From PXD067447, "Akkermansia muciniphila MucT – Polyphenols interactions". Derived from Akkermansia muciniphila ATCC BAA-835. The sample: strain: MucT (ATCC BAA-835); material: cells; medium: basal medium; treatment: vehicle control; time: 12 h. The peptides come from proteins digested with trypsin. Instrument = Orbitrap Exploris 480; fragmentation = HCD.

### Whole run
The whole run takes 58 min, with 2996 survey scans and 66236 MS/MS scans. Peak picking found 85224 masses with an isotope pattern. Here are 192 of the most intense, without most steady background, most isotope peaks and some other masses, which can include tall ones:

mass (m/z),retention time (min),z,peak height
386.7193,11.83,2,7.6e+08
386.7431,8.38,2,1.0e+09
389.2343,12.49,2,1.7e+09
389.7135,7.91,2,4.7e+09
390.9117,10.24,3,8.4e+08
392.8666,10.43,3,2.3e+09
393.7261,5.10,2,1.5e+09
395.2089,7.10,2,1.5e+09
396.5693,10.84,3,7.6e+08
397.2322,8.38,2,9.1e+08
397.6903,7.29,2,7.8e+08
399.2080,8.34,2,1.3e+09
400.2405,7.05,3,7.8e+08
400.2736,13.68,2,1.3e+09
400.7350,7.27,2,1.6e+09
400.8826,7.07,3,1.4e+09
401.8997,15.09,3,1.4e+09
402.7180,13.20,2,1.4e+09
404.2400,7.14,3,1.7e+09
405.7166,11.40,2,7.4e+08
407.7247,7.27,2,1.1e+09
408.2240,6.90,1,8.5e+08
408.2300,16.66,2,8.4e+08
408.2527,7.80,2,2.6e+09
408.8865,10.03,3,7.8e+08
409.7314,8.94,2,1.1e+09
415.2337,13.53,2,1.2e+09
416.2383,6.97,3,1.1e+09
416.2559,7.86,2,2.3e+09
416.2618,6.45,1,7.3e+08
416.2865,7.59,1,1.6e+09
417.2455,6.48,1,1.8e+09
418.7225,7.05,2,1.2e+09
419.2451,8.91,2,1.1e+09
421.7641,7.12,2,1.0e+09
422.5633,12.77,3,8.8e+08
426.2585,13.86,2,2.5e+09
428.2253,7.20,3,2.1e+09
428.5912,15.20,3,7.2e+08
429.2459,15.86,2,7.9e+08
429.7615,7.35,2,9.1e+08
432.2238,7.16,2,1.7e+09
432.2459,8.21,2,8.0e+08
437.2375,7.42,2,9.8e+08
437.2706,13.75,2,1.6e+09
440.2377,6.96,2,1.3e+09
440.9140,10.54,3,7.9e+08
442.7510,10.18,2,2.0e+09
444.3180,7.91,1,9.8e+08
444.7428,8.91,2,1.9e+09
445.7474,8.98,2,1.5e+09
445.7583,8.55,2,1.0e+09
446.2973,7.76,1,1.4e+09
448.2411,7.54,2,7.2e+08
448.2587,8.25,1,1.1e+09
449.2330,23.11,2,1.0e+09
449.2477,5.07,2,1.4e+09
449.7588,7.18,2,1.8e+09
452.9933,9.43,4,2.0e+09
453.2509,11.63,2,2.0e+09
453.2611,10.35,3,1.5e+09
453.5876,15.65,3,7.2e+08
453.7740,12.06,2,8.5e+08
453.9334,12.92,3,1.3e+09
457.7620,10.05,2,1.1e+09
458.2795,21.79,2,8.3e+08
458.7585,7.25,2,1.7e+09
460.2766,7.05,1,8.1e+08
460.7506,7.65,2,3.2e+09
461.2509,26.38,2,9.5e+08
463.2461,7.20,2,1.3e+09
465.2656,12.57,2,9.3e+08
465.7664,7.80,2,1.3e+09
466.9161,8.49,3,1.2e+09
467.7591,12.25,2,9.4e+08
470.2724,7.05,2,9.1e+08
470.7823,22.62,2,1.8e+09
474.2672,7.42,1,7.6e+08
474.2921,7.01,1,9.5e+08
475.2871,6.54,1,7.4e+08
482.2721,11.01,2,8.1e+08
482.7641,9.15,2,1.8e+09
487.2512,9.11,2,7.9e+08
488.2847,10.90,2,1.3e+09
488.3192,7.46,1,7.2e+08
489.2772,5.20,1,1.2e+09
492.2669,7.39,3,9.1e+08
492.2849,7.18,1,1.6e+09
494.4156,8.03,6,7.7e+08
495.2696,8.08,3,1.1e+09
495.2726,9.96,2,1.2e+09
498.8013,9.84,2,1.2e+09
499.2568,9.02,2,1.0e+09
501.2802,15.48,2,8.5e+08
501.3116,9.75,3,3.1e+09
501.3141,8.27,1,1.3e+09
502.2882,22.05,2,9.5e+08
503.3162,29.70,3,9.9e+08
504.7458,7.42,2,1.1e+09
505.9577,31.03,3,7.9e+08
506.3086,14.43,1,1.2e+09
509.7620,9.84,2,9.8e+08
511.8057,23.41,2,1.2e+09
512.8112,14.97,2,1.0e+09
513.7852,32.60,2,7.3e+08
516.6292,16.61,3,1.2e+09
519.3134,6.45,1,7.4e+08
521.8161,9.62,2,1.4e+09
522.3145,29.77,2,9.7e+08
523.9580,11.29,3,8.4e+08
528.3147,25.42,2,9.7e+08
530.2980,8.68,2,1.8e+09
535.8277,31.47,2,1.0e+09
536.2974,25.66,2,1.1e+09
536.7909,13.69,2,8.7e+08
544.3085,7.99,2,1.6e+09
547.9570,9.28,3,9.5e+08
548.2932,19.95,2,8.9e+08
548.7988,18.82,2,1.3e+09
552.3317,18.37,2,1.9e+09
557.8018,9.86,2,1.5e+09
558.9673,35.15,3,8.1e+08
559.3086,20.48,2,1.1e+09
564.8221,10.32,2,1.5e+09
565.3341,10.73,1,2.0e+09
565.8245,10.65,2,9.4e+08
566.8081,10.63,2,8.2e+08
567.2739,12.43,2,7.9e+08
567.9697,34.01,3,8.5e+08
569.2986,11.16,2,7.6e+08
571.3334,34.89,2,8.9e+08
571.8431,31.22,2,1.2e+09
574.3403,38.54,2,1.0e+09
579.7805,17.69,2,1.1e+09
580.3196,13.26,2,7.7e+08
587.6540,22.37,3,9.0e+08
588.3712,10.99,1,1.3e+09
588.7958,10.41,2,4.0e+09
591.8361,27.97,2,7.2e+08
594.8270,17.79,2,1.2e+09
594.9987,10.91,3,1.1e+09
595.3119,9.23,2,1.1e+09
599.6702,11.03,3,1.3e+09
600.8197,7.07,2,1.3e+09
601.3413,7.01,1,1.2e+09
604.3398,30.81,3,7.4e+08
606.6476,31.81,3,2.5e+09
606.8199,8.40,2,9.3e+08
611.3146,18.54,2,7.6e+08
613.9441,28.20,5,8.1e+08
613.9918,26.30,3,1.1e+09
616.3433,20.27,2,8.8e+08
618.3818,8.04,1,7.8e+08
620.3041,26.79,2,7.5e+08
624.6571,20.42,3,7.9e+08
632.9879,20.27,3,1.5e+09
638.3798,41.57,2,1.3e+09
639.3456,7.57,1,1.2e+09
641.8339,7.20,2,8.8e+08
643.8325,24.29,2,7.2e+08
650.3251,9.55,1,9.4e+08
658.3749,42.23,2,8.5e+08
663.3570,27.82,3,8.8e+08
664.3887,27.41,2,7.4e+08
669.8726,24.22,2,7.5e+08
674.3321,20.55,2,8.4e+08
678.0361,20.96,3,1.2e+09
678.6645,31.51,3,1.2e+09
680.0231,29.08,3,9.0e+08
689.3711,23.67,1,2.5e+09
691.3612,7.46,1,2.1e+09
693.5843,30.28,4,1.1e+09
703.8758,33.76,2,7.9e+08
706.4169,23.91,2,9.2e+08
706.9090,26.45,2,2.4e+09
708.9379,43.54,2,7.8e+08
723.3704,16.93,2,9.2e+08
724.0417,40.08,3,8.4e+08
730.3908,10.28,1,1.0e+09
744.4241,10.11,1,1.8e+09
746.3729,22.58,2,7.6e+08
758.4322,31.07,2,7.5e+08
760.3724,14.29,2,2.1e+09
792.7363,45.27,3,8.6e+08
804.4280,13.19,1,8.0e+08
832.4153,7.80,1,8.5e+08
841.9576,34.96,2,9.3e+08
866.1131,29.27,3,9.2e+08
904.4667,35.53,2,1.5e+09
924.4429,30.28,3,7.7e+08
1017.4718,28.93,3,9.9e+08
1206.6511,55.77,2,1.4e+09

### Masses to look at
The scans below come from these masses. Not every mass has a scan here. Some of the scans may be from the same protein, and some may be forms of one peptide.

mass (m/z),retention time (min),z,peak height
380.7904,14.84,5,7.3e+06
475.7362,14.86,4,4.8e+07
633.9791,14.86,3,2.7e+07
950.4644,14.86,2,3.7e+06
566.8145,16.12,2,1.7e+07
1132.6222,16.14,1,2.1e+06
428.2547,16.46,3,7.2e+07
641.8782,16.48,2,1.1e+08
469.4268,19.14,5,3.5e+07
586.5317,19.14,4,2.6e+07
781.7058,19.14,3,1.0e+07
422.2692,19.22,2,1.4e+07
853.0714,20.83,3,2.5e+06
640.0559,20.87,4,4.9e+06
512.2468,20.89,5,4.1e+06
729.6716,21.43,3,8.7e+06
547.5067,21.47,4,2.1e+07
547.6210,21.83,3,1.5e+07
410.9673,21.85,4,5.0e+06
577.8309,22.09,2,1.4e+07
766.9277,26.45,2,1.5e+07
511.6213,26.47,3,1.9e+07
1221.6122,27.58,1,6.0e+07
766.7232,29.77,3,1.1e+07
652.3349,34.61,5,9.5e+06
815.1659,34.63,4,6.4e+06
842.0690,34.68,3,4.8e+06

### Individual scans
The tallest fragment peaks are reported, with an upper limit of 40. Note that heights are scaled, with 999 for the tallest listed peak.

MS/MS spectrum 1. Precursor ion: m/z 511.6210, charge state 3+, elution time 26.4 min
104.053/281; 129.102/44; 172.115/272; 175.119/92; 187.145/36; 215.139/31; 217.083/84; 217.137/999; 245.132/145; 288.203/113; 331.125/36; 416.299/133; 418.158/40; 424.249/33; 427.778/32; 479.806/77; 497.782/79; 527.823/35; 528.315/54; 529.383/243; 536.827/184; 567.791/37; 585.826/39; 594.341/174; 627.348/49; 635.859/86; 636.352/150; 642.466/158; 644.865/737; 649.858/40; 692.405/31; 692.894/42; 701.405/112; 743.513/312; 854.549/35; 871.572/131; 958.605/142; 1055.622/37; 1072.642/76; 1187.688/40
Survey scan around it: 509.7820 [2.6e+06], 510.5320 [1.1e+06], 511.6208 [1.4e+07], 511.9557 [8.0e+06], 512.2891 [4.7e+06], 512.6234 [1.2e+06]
Plausible peptides:
1) MITDNSQTILKLR - 0.99
From: Vitamin B12-dependent ribonucleotide reductase (Amuc_1970, B2UNR7)
Assignments: 175.119: y1 | 288.203: y2 | 416.299: y3 | 529.383: y4 | 642.466: y5 | 743.513: y6 | 871.572: y7 | 958.605: y8 | 479.806: y8^2 | 1072.642: y9 | 536.827: y9^2 | 594.341: y10^2 | 644.865: y11^2 | 701.405: y12^2 | 245.132: b2 | 854.549: y7-NH3 | 427.778: y7-NH3^2 | 1055.622: y9-NH3 | 527.823: y9-H2O^2 | 528.315: y9-NH3^2 | 585.826: y10-NH3^2 | 635.859: y11-H2O^2 | 636.352: y11-NH3^2 | 692.405: y12-H2O^2 | 692.894: y12-NH3^2 | 217.137: a2 | 187.145: int IT-CO | 215.139: int IT | 217.083: int TD | 331.125: int TDN | 418.158: int TDNS | 104.053: imm M

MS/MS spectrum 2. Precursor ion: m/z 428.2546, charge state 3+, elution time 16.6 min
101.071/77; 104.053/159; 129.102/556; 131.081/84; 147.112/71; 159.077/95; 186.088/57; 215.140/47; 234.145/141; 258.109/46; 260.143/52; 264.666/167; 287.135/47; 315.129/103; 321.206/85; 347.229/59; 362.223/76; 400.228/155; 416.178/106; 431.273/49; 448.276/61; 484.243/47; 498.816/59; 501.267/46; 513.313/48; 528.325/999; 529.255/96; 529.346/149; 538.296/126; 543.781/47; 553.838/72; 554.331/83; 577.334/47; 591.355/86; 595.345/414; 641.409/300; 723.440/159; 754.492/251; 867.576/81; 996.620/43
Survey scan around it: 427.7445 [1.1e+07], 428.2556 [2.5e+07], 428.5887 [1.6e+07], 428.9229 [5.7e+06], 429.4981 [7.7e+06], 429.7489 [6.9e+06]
Plausible peptides:
1) TGQEIILPQRK - 0.99
From: Vitamin B12-dependent ribonucleotide reductase (Amuc_1970, B2UNR7)
Assignments: 147.112: y1 | 431.273: y3 | 528.325: y4 | 264.666: y4^2 | 641.409: y5 | 321.206: y5^2 | 754.492: y6 | 867.576: y7 | 996.620: y8 | 498.816: y8^2 | 591.355: y10^2 | 159.077: b2 | 287.135: b3 | 416.178: b4 | 529.255: b5 | 129.102: y1-H2O | 553.838: y9-H2O^2 | 554.331: y9-NH3^2 | 131.081: a2 | 501.267: a5 | 186.088: int GQ | 258.109: int QE | 315.129: int GQE | 101.071: imm Q
Probably mixed in: MKFTISK, 2+, precursor 427.74. Ions: 234.145: y2 | 260.143: b2 | 347.229: y3 | 448.276: y4 | 595.345: y5 | 723.440: y6

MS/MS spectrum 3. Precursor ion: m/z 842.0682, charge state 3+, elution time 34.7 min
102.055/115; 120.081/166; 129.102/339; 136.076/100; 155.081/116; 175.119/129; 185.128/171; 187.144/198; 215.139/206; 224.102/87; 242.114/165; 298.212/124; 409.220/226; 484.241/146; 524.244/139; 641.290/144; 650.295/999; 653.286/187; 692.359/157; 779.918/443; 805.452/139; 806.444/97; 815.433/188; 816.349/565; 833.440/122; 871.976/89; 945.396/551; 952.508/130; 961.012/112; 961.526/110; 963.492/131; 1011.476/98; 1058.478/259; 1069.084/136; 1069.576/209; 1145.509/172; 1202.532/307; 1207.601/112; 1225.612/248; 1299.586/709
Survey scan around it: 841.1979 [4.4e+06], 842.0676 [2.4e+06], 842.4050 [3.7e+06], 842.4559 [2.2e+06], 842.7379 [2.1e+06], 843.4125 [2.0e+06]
Plausible peptides:
1) ITADKYLFGSEPGSLEYEDSFR - 0.99
From: Vitamin B12-dependent ribonucleotide reductase (Amuc_1970, B2UNR7)
Assignments: 175.119: y1 | 409.220: y3 | 524.244: y4 | 653.286: y5 | 816.349: y6 | 945.396: y7 | 1058.478: y8 | 1145.509: y9 | 1202.532: y10 | 1299.586: y11 | 650.295: y11^2 | 215.139: b2 | 692.359: b6 | 805.452: b7 | 952.508: b8 | 1225.612: b11 | 641.290: y11-H2O^2 | 1207.601: b11-H2O | 187.144: a2 | 155.081: int PG | 224.102: int PGS-H2O | 242.114: int PGS | 484.241: int PGSLE | 102.055: imm E | 120.081: imm F | 136.076: imm Y

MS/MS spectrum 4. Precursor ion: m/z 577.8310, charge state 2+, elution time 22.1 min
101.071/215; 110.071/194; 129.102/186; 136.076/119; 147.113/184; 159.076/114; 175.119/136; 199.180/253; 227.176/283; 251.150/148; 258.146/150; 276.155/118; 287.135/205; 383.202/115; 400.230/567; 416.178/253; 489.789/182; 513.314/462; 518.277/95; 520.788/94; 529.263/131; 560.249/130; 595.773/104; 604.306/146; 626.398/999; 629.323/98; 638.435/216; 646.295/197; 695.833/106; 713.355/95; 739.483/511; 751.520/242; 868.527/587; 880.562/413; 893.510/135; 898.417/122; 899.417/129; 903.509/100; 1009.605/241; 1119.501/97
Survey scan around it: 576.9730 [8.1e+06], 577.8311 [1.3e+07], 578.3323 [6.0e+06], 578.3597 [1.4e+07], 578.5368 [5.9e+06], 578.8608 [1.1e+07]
Relative to scan 2, this peptide measures about 128.09 Da lighter. Shared peaks include scan 2's b2, b3, b4 and b5. Moved by the same mass: scan 2's y4 to 400.230 (y3 here), y5 to 513.314 (y4 here), y6 to 626.398 (y5 here), y7 to 739.483 (y6 here), y8 to 868.527 (y7 here).
Plausible peptides:
1) TGQEIILPQR - 0.99
From: Vitamin B12-dependent ribonucleotide reductase (Amuc_1970, B2UNR7)
Assignments: 175.119: y1 | 400.230: y3 | 513.314: y4 | 626.398: y5 | 739.483: y6 | 868.527: y7 | 159.076: b2 | 287.135: b3 | 416.178: b4 | 529.263: b5 | 383.202: y3-NH3 | 489.789: y8-H2O^2 | 199.180: int II-CO | 227.176: int II | 101.071: imm Q
Probably mixed in: ARVVVLLEEK, 2+, precursor 578.36. Ions: 147.113: y1 | 276.155: y2 | 638.435: b6 | 751.520: b7 | 880.562: b8 | 1009.605: b9

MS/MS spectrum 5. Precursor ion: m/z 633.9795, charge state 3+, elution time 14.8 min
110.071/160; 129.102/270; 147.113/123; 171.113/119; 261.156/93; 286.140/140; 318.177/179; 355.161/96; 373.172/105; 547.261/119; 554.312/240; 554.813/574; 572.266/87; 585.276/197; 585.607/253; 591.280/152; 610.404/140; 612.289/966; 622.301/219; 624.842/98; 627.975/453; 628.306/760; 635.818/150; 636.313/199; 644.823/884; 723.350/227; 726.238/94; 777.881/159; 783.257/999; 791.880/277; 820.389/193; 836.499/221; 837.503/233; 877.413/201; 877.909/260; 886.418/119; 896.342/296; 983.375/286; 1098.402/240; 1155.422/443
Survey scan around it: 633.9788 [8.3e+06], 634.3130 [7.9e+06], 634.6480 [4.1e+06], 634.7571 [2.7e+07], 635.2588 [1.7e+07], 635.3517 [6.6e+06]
Plausible peptides:
1) WGRPDLRENYTGHGNK - 0.90
From: Vitamin B12-dependent ribonucleotide reductase (Amuc_1970, B2UNR7)
Assignments: 147.113: y1 | 261.156: y2 | 318.177: y3 | 644.823: y11^2 | 612.289: b5 | 723.350: b12^2 | 791.880: b13^2 | 820.389: b14^2 | 877.413: b15^2 | 129.102: y1-H2O | 635.818: y11-H2O^2 | 636.313: y11-NH3^2 | 627.975: parent-H2O^3 | 628.306: parent-NH3^3 | 110.071: imm H | 877.909: b15^2 iso1

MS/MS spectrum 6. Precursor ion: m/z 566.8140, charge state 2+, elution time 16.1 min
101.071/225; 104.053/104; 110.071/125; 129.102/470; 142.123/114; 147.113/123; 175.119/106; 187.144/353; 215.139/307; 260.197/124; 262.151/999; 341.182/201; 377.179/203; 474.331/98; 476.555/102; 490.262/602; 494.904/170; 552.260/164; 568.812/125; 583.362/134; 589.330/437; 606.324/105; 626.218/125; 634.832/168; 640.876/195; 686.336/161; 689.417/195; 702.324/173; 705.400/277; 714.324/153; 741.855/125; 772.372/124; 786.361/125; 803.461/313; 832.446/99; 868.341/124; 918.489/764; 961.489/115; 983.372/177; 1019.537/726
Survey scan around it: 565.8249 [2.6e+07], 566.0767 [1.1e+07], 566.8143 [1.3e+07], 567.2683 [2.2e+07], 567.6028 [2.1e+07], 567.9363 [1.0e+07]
Plausible peptides:
1) ITDNSQTILK - 0.95
From: Vitamin B12-dependent ribonucleotide reductase (Amuc_1970, B2UNR7)
Assignments: 147.113: y1 | 260.197: y2 | 474.331: y4 | 689.417: y6 | 803.461: y7 | 918.489: y8 | 1019.537: y9 | 215.139: b2 | 129.102: y1-H2O | 187.144: a2 | 101.071: imm Q

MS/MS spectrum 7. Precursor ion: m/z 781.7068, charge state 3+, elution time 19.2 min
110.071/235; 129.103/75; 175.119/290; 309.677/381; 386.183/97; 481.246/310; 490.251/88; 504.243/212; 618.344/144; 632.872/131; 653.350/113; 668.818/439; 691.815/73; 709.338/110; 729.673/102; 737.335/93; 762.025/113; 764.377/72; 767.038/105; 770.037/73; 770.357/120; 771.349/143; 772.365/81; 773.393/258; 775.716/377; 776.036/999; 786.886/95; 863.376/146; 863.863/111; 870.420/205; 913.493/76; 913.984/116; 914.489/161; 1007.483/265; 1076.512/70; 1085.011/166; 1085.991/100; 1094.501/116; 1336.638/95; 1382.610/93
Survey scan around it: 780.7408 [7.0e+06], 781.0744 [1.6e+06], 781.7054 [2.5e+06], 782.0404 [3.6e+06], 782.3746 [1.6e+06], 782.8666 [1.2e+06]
Plausible peptides:
1) RFSHNEVHPYDEVDWTRR - 0.90
From: Vitamin B12-dependent ribonucleotide reductase (Amuc_1970, B2UNR7)
Assignments: 175.119: y1 | 618.344: y4 | 309.677: y4^2 | 481.246: y7^2 | 1076.512: y8 | 1336.638: y10 | 668.818: y10^2 | 737.335: y11^2 | 786.886: y12^2 | 729.673: y17^3 | 771.349: b6 | 386.183: b6^2 | 870.420: b7 | 1007.483: b8 | 504.243: b8^2 | 1382.610: b11 | 691.815: b11^2 | 863.376: b14^2 | 1085.011: b17^2 | 775.716: parent-H2O^3 | 776.036: parent-NH3^3 | 110.071: imm H

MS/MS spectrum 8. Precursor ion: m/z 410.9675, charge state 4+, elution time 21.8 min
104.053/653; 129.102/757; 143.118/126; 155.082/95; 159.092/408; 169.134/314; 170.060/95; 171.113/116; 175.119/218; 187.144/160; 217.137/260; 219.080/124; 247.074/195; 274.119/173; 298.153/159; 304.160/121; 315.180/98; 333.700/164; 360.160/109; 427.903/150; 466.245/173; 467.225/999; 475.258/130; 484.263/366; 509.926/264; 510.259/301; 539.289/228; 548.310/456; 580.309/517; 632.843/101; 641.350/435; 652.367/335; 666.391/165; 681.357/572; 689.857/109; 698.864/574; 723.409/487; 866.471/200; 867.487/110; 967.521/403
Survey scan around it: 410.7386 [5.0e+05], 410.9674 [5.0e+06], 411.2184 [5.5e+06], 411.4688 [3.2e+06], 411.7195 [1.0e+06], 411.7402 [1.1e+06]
Plausible peptides:
1) IMDWKTGKTIYER - 0.99
From: Vitamin B12-dependent ribonucleotide reductase (Amuc_1970, B2UNR7)
Assignments: 175.119: y1 | 304.160: y2 | 467.225: y3 | 580.309: y4 | 681.357: y5 | 866.471: y7 | 967.521: y8 | 484.263: y8^2 | 548.310: y9^2 | 641.350: y10^2 | 427.903: y10^3 | 698.864: y11^2 | 466.245: y11^3 | 509.926: y12^3 | 360.160: b3 | 475.258: y8-H2O^2 | 632.843: y10-NH3^2 | 689.857: y11-H2O^2 | 217.137: a2 | 219.080: int MD-CO | 247.074: int MD | 315.180: int WK | 104.053: imm M | 159.092: imm W | 510.259: y12^3 iso1

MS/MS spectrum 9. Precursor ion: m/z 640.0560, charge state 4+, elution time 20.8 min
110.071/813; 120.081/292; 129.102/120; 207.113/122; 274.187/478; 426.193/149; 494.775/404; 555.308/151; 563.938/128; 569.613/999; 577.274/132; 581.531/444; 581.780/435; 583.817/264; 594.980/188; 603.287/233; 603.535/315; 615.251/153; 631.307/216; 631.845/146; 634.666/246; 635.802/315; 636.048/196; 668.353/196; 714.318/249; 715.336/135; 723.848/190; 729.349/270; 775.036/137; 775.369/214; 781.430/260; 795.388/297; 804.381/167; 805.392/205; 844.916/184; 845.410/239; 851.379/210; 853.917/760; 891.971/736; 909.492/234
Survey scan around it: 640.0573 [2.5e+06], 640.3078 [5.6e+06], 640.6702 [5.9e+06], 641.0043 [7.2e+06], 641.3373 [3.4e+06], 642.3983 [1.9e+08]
Plausible peptides:
1) FSHNEVHPYDEVDWTRRDVR - 0.90
From: Vitamin B12-dependent ribonucleotide reductase (Amuc_1970, B2UNR7)
Assignments: 274.187: y2 | 494.775: y7^2 | 805.392: y12^2 | 853.917: y13^2 | 569.613: y13^3 | 729.349: y17^3 | 775.036: y18^3 | 581.531: y18^4 | 603.287: y19^4 | 615.251: b5 | 714.318: b6 | 851.379: b7 | 426.193: b7^2 | 844.916: y13-H2O^2 | 845.410: y13-NH3^2 | 207.113: a2 | 635.802: parent-NH3^4 | 110.071: imm H | 120.081: imm F | 581.780: y18^4 iso1 | 603.535: y19^4 iso1 | 636.048: parent-NH3^4 iso1 | 775.369: y18^3 iso1

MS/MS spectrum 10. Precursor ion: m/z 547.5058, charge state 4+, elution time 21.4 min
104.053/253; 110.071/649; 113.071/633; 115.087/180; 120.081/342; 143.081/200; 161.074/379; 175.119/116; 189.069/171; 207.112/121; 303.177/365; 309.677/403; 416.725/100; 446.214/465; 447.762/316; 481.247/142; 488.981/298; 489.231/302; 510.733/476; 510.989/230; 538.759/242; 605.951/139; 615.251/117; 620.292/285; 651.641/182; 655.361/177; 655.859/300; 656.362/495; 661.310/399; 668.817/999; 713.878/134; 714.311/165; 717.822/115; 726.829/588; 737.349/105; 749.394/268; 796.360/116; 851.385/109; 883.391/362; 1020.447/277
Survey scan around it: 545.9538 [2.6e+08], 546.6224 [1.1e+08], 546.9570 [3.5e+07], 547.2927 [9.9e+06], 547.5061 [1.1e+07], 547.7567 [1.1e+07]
Relative to scan 7, this peptide measures about 156.10 Da lighter. Recurring here: that scan's y1, y4^2, y7^2, y10^2 and y11^2. Moved by the same mass: scan 7's b6 to 615.251 (b5 here), b8 to 851.385 (b7 here).
Plausible peptides:
1) FSHNEVHPYDEVDWTRR - 0.99
From: Vitamin B12-dependent ribonucleotide reductase (Amuc_1970, B2UNR7)
Assignments: 175.119: y1 | 309.677: y4^2 | 416.725: y6^2 | 481.247: y7^2 | 538.759: y8^2 | 620.292: y9^2 | 668.817: y10^2 | 446.214: y10^3 | 737.349: y11^2 | 605.951: y14^3 | 651.641: y15^3 | 488.981: y15^4 | 615.251: b5 | 851.385: b7 | 207.112: a2 | 110.071: imm H | 120.081: imm F | 489.231: y15^4 iso1

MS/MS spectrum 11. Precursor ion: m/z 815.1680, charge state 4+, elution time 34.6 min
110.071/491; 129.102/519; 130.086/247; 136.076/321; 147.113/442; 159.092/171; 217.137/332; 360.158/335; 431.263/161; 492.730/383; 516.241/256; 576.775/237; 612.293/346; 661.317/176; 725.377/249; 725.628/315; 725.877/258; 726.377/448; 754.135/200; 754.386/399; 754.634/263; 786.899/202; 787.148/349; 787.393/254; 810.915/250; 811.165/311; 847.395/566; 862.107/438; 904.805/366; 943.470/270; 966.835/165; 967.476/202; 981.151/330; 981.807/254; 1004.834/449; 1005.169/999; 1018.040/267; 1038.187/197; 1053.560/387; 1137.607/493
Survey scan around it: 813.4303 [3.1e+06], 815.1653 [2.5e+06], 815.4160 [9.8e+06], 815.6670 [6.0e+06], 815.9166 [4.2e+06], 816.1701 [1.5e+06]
Against scan 8, the neutral mass is about 1616.80 Da heavier. Shared peaks include scan 8's b3. Shifted by that mass, divided by the ion's charge: scan 8's y10^3 to 966.835 (y25^3 here), y11^3 to 1005.169 (y26^3 here).
Plausible peptides:
1) IMDWKTGKTIYERLGLEAPAHWDDNAVK - 0.90
From: Vitamin B12-dependent ribonucleotide reductase (Amuc_1970, B2UNR7)
Assignments: 147.113: y1 | 431.263: y4 | 661.317: y6 | 847.395: y7 | 492.730: y8^2 | 576.775: y10^2 | 612.293: y11^2 | 862.107: y23^3 | 966.835: y25^3 | 725.377: y25^4 | 1005.169: y26^3 | 754.135: y26^4 | 786.899: y27^4 | 360.158: b3 | 1018.040: b17^2 | 1053.560: b18^2 | 1137.607: b20^2 | 981.151: b25^3 | 1004.834: b26^3 | 129.102: y1-H2O | 130.086: y1-NH3 | 943.470: b8-NH3 | 217.137: a2 | 810.915: parent-NH3^4 | 110.071: imm H | 136.076: imm Y | 159.092: imm W | 725.628: y25^4 iso1 | 725.877: y25^4 iso2 | 754.386: y26^4 iso1 | 754.634: y26^4 iso2 | 787.148: y27^4 iso1 | 787.393: y27^4 iso2 | 811.165: parent-NH3^4 iso1

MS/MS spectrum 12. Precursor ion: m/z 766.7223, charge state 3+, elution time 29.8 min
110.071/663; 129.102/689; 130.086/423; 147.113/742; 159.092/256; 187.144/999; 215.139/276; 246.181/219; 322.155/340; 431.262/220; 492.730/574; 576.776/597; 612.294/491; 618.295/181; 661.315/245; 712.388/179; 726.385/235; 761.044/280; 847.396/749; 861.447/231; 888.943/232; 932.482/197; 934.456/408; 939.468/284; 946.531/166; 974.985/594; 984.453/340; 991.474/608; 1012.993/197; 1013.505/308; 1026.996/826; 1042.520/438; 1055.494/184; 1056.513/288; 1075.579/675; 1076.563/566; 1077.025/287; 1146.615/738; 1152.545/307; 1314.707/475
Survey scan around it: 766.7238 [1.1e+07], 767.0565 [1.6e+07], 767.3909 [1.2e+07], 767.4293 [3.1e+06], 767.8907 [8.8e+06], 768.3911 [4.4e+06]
Relative to scan 11, this peptide measures about 959.50 Da lighter. The peaks in common include that scan's y1, y4, y6, y7, y8^2, y10^2 and y11^2.
Plausible peptides:
1) TIYERLGLEAPAHWDDNAVK - 0.99
From: Vitamin B12-dependent ribonucleotide reductase (Amuc_1970, B2UNR7)
Assignments: 147.113: y1 | 246.181: y2 | 431.262: y4 | 661.315: y6 | 847.396: y7 | 984.453: y8 | 492.730: y8^2 | 1055.494: y9 | 1152.545: y10 | 576.776: y10^2 | 612.294: y11^2 | 1042.520: y18^2 | 215.139: b2 | 946.531: b8 | 1075.579: b9 | 1146.615: b10 | 1314.707: b12 | 726.385: b13^2 | 934.456: b16^2 | 991.474: b17^2 | 1026.996: b18^2 | 129.102: y1-H2O | 130.086: y1-NH3 | 322.155: y6-H2O^2 | 187.144: a2 | 761.044: parent-NH3^3 | 110.071: imm H | 159.092: imm W

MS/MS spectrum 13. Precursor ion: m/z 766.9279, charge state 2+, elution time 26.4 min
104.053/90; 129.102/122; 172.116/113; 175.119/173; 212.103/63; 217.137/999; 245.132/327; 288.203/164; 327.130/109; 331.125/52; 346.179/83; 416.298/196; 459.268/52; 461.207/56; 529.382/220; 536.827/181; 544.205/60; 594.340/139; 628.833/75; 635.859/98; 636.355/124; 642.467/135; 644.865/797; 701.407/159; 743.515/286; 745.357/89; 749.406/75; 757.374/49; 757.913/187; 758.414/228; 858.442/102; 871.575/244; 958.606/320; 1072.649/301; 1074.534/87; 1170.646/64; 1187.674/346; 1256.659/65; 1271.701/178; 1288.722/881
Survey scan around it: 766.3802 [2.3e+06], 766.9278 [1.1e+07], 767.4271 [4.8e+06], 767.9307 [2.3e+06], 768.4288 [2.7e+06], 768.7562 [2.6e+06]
Same neutral mass as scan 1, in a different charge state and at about the same time. Shared peaks include scan 1's y6, y7, y8, y9, y9^2, y10^2, y11^2 and y12^2.
Plausible peptides:
1) MITDNSQTILKLR - 0.99
From: Vitamin B12-dependent ribonucleotide reductase (Amuc_1970, B2UNR7)
Assignments: 175.119: y1 | 288.203: y2 | 416.298: y3 | 529.382: y4 | 642.467: y5 | 743.515: y6 | 871.575: y7 | 958.606: y8 | 1072.649: y9 | 536.827: y9^2 | 1187.674: y10 | 594.340: y10^2 | 1288.722: y11 | 644.865: y11^2 | 701.407: y12^2 | 245.132: b2 | 346.179: b3 | 461.207: b4 | 1170.646: y10-NH3 | 1271.701: y11-NH3 | 635.859: y11-H2O^2 | 636.355: y11-NH3^2 | 217.137: a2 | 758.414: parent-NH3^2 | 331.125: int TDN | 104.053: imm M

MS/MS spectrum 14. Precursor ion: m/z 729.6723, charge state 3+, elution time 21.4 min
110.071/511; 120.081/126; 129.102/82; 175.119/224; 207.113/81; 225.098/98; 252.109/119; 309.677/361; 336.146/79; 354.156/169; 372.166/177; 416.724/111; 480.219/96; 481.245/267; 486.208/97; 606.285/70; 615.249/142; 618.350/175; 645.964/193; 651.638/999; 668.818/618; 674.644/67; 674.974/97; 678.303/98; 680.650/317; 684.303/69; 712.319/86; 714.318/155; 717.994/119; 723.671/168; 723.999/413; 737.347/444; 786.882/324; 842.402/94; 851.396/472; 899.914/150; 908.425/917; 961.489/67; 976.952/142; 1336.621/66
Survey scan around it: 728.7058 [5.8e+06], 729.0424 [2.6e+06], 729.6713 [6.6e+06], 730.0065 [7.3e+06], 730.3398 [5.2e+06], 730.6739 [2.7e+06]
Same neutral mass as scan 10, at another charge and at about the same time. Recurring here: scan 10's b5, y1, y4^2, y6^2, y7^2, y10^2, y11^2 and y15^3.
Plausible peptides:
1) FSHNEVHPYDEVDWTRR - 0.99
From: Vitamin B12-dependent ribonucleotide reductase (Amuc_1970, B2UNR7)
Assignments: 175.119: y1 | 618.350: y4 | 309.677: y4^2 | 416.724: y6^2 | 961.489: y7 | 481.245: y7^2 | 1336.621: y10 | 668.818: y10^2 | 737.347: y11^2 | 786.882: y12^2 | 908.425: y14^2 | 976.952: y15^2 | 651.638: y15^3 | 680.650: y16^3 | 372.166: b3 | 486.208: b4 | 615.249: b5 | 714.318: b6 | 842.402: y13-H2O^2 | 899.914: y14-NH3^2 | 354.156: b3-H2O | 207.113: a2 | 723.671: parent-H2O^3 | 723.999: parent-NH3^3 | 225.098: int SH | 252.109: int HN | 480.219: int HNEV | 110.071: imm H | 120.081: imm F

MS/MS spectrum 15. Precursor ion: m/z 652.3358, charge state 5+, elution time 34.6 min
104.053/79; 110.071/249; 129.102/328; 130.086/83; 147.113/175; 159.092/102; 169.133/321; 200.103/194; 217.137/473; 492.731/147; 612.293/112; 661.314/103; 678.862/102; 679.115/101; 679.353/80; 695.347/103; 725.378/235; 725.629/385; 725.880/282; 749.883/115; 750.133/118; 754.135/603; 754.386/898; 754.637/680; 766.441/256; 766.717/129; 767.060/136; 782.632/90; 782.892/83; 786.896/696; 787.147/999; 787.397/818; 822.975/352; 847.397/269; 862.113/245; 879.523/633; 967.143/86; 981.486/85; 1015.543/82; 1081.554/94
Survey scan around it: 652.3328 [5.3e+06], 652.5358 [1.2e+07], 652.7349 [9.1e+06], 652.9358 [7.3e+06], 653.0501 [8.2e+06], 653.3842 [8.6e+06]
Same neutral mass as scan 11, in a different charge state and at about the same time. Recurring here: that scan's y1, y6, y7, y8^2, y11^2 and y23^3.
Plausible peptides:
1) IMDWKTGKTIYERLGLEAPAHWDDNAVK - 0.90
From: Vitamin B12-dependent ribonucleotide reductase (Amuc_1970, B2UNR7)
Assignments: 147.113: y1 | 661.314: y6 | 847.397: y7 | 492.731: y8^2 | 612.293: y11^2 | 695.347: y18^3 | 766.717: y20^3 | 862.113: y23^3 | 129.102: y1-H2O | 130.086: y1-NH3 | 217.137: a2 | 104.053: imm M | 110.071: imm H | 159.092: imm W

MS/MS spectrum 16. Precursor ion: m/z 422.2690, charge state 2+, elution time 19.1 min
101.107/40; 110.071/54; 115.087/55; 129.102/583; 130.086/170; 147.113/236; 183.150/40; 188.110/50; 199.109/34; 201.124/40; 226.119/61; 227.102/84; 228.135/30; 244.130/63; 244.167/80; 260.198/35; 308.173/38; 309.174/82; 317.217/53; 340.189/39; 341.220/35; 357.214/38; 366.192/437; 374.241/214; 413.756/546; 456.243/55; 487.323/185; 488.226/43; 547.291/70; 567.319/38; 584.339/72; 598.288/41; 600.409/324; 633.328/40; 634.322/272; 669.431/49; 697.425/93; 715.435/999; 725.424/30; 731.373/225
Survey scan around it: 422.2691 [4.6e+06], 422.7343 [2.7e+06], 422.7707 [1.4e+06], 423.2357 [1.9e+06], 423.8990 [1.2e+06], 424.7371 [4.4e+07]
Plausible peptides:
1) KDLLGGLK - 0.99
From: Vitamin B12-dependent ribonucleotide reductase (Amuc_1970, B2UNR7)
Assignments: 147.113: y1 | 260.198: y2 | 317.217: y3 | 374.241: y4 | 487.323: y5 | 244.167: y5^2 | 600.409: y6 | 715.435: y7 | 244.130: b2 | 357.214: b3 | 584.339: b6 | 697.425: b7 | 129.102: y1-H2O | 130.086: y1-NH3 | 226.119: b2-H2O | 227.102: b2-NH3 | 340.189: b3-NH3 | 567.319: b6-NH3 | 101.107: a1 | 669.431: a7 | 413.756: parent-NH3^2 | 228.135: int LGG | 341.220: int LLGG

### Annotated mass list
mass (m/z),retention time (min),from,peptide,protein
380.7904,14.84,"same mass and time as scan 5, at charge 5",WGRPDLRENYTGHGNK,Vitamin B12-dependent ribonucleotide reductase (B2UNR7)
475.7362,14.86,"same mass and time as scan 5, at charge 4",WGRPDLRENYTGHGNK,Vitamin B12-dependent ribonucleotide reductase (B2UNR7)
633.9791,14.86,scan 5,WGRPDLRENYTGHGNK,Vitamin B12-dependent ribonucleotide reductase (B2UNR7)
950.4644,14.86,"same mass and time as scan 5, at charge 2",WGRPDLRENYTGHGNK,Vitamin B12-dependent ribonucleotide reductase (B2UNR7)
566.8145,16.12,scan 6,ITDNSQTILK,Vitamin B12-dependent ribonucleotide reductase (B2UNR7)
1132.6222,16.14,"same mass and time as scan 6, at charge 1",ITDNSQTILK,Vitamin B12-dependent ribonucleotide reductase (B2UNR7)
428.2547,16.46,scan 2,TGQEIILPQRK,Vitamin B12-dependent ribonucleotide reductase (B2UNR7)
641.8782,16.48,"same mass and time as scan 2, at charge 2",TGQEIILPQRK,Vitamin B12-dependent ribonucleotide reductase (B2UNR7)
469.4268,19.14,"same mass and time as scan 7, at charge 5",RFSHNEVHPYDEVDWTRR,Vitamin B12-dependent ribonucleotide reductase (B2UNR7)
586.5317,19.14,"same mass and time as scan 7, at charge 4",RFSHNEVHPYDEVDWTRR,Vitamin B12-dependent ribonucleotide reductase (B2UNR7)
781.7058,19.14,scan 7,RFSHNEVHPYDEVDWTRR,Vitamin B12-dependent ribonucleotide reductase (B2UNR7)
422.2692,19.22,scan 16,KDLLGGLK,Vitamin B12-dependent ribonucleotide reductase (B2UNR7)
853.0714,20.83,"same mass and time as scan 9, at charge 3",FSHNEVHPYDEVDWTRRDVR,Vitamin B12-dependent ribonucleotide reductase (B2UNR7)
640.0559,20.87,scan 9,FSHNEVHPYDEVDWTRRDVR,Vitamin B12-dependent ribonucleotide reductase (B2UNR7)
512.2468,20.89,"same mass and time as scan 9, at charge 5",FSHNEVHPYDEVDWTRRDVR,Vitamin B12-dependent ribonucleotide reductase (B2UNR7)
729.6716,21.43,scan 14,FSHNEVHPYDEVDWTRR,Vitamin B12-dependent ribonucleotide reductase (B2UNR7)
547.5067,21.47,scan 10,FSHNEVHPYDEVDWTRR,Vitamin B12-dependent ribonucleotide reductase (B2UNR7)
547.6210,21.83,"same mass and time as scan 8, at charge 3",IMDWKTGKTIYER,Vitamin B12-dependent ribonucleotide reductase (B2UNR7)
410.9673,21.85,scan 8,IMDWKTGKTIYER,Vitamin B12-dependent ribonucleotide reductase (B2UNR7)
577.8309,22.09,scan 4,TGQEIILPQR,Vitamin B12-dependent ribonucleotide reductase (B2UNR7)
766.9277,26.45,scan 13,MITDNSQTILKLR,Vitamin B12-dependent ribonucleotide reductase (B2UNR7)
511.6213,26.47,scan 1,MITDNSQTILKLR,Vitamin B12-dependent ribonucleotide reductase (B2UNR7)
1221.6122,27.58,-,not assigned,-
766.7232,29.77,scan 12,TIYERLGLEAPAHWDDNAVK,Vitamin B12-dependent ribonucleotide reductase (B2UNR7)
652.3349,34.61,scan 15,IMDWKTGKTIYERLGLEAPAHWDDNAVK,Vitamin B12-dependent ribonucleotide reductase (B2UNR7)
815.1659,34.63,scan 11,IMDWKTGKTIYERLGLEAPAHWDDNAVK,Vitamin B12-dependent ribonucleotide reductase (B2UNR7)
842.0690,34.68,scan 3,ITADKYLFGSEPGSLEYEDSFR,Vitamin B12-dependent ribonucleotide reductase (B2UNR7)

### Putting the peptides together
- Scans 1, 2, 3, 4, 5, 6, 7, 8, 9, 10, 11, 12, 13, 14, 15 and 16: 13 peptides of Vitamin B12-dependent ribonucleotide reductase (Amuc_1970, B2UNR7). These scans cover residues 1-31, 35-105 and 165-180 of its 1180 residues.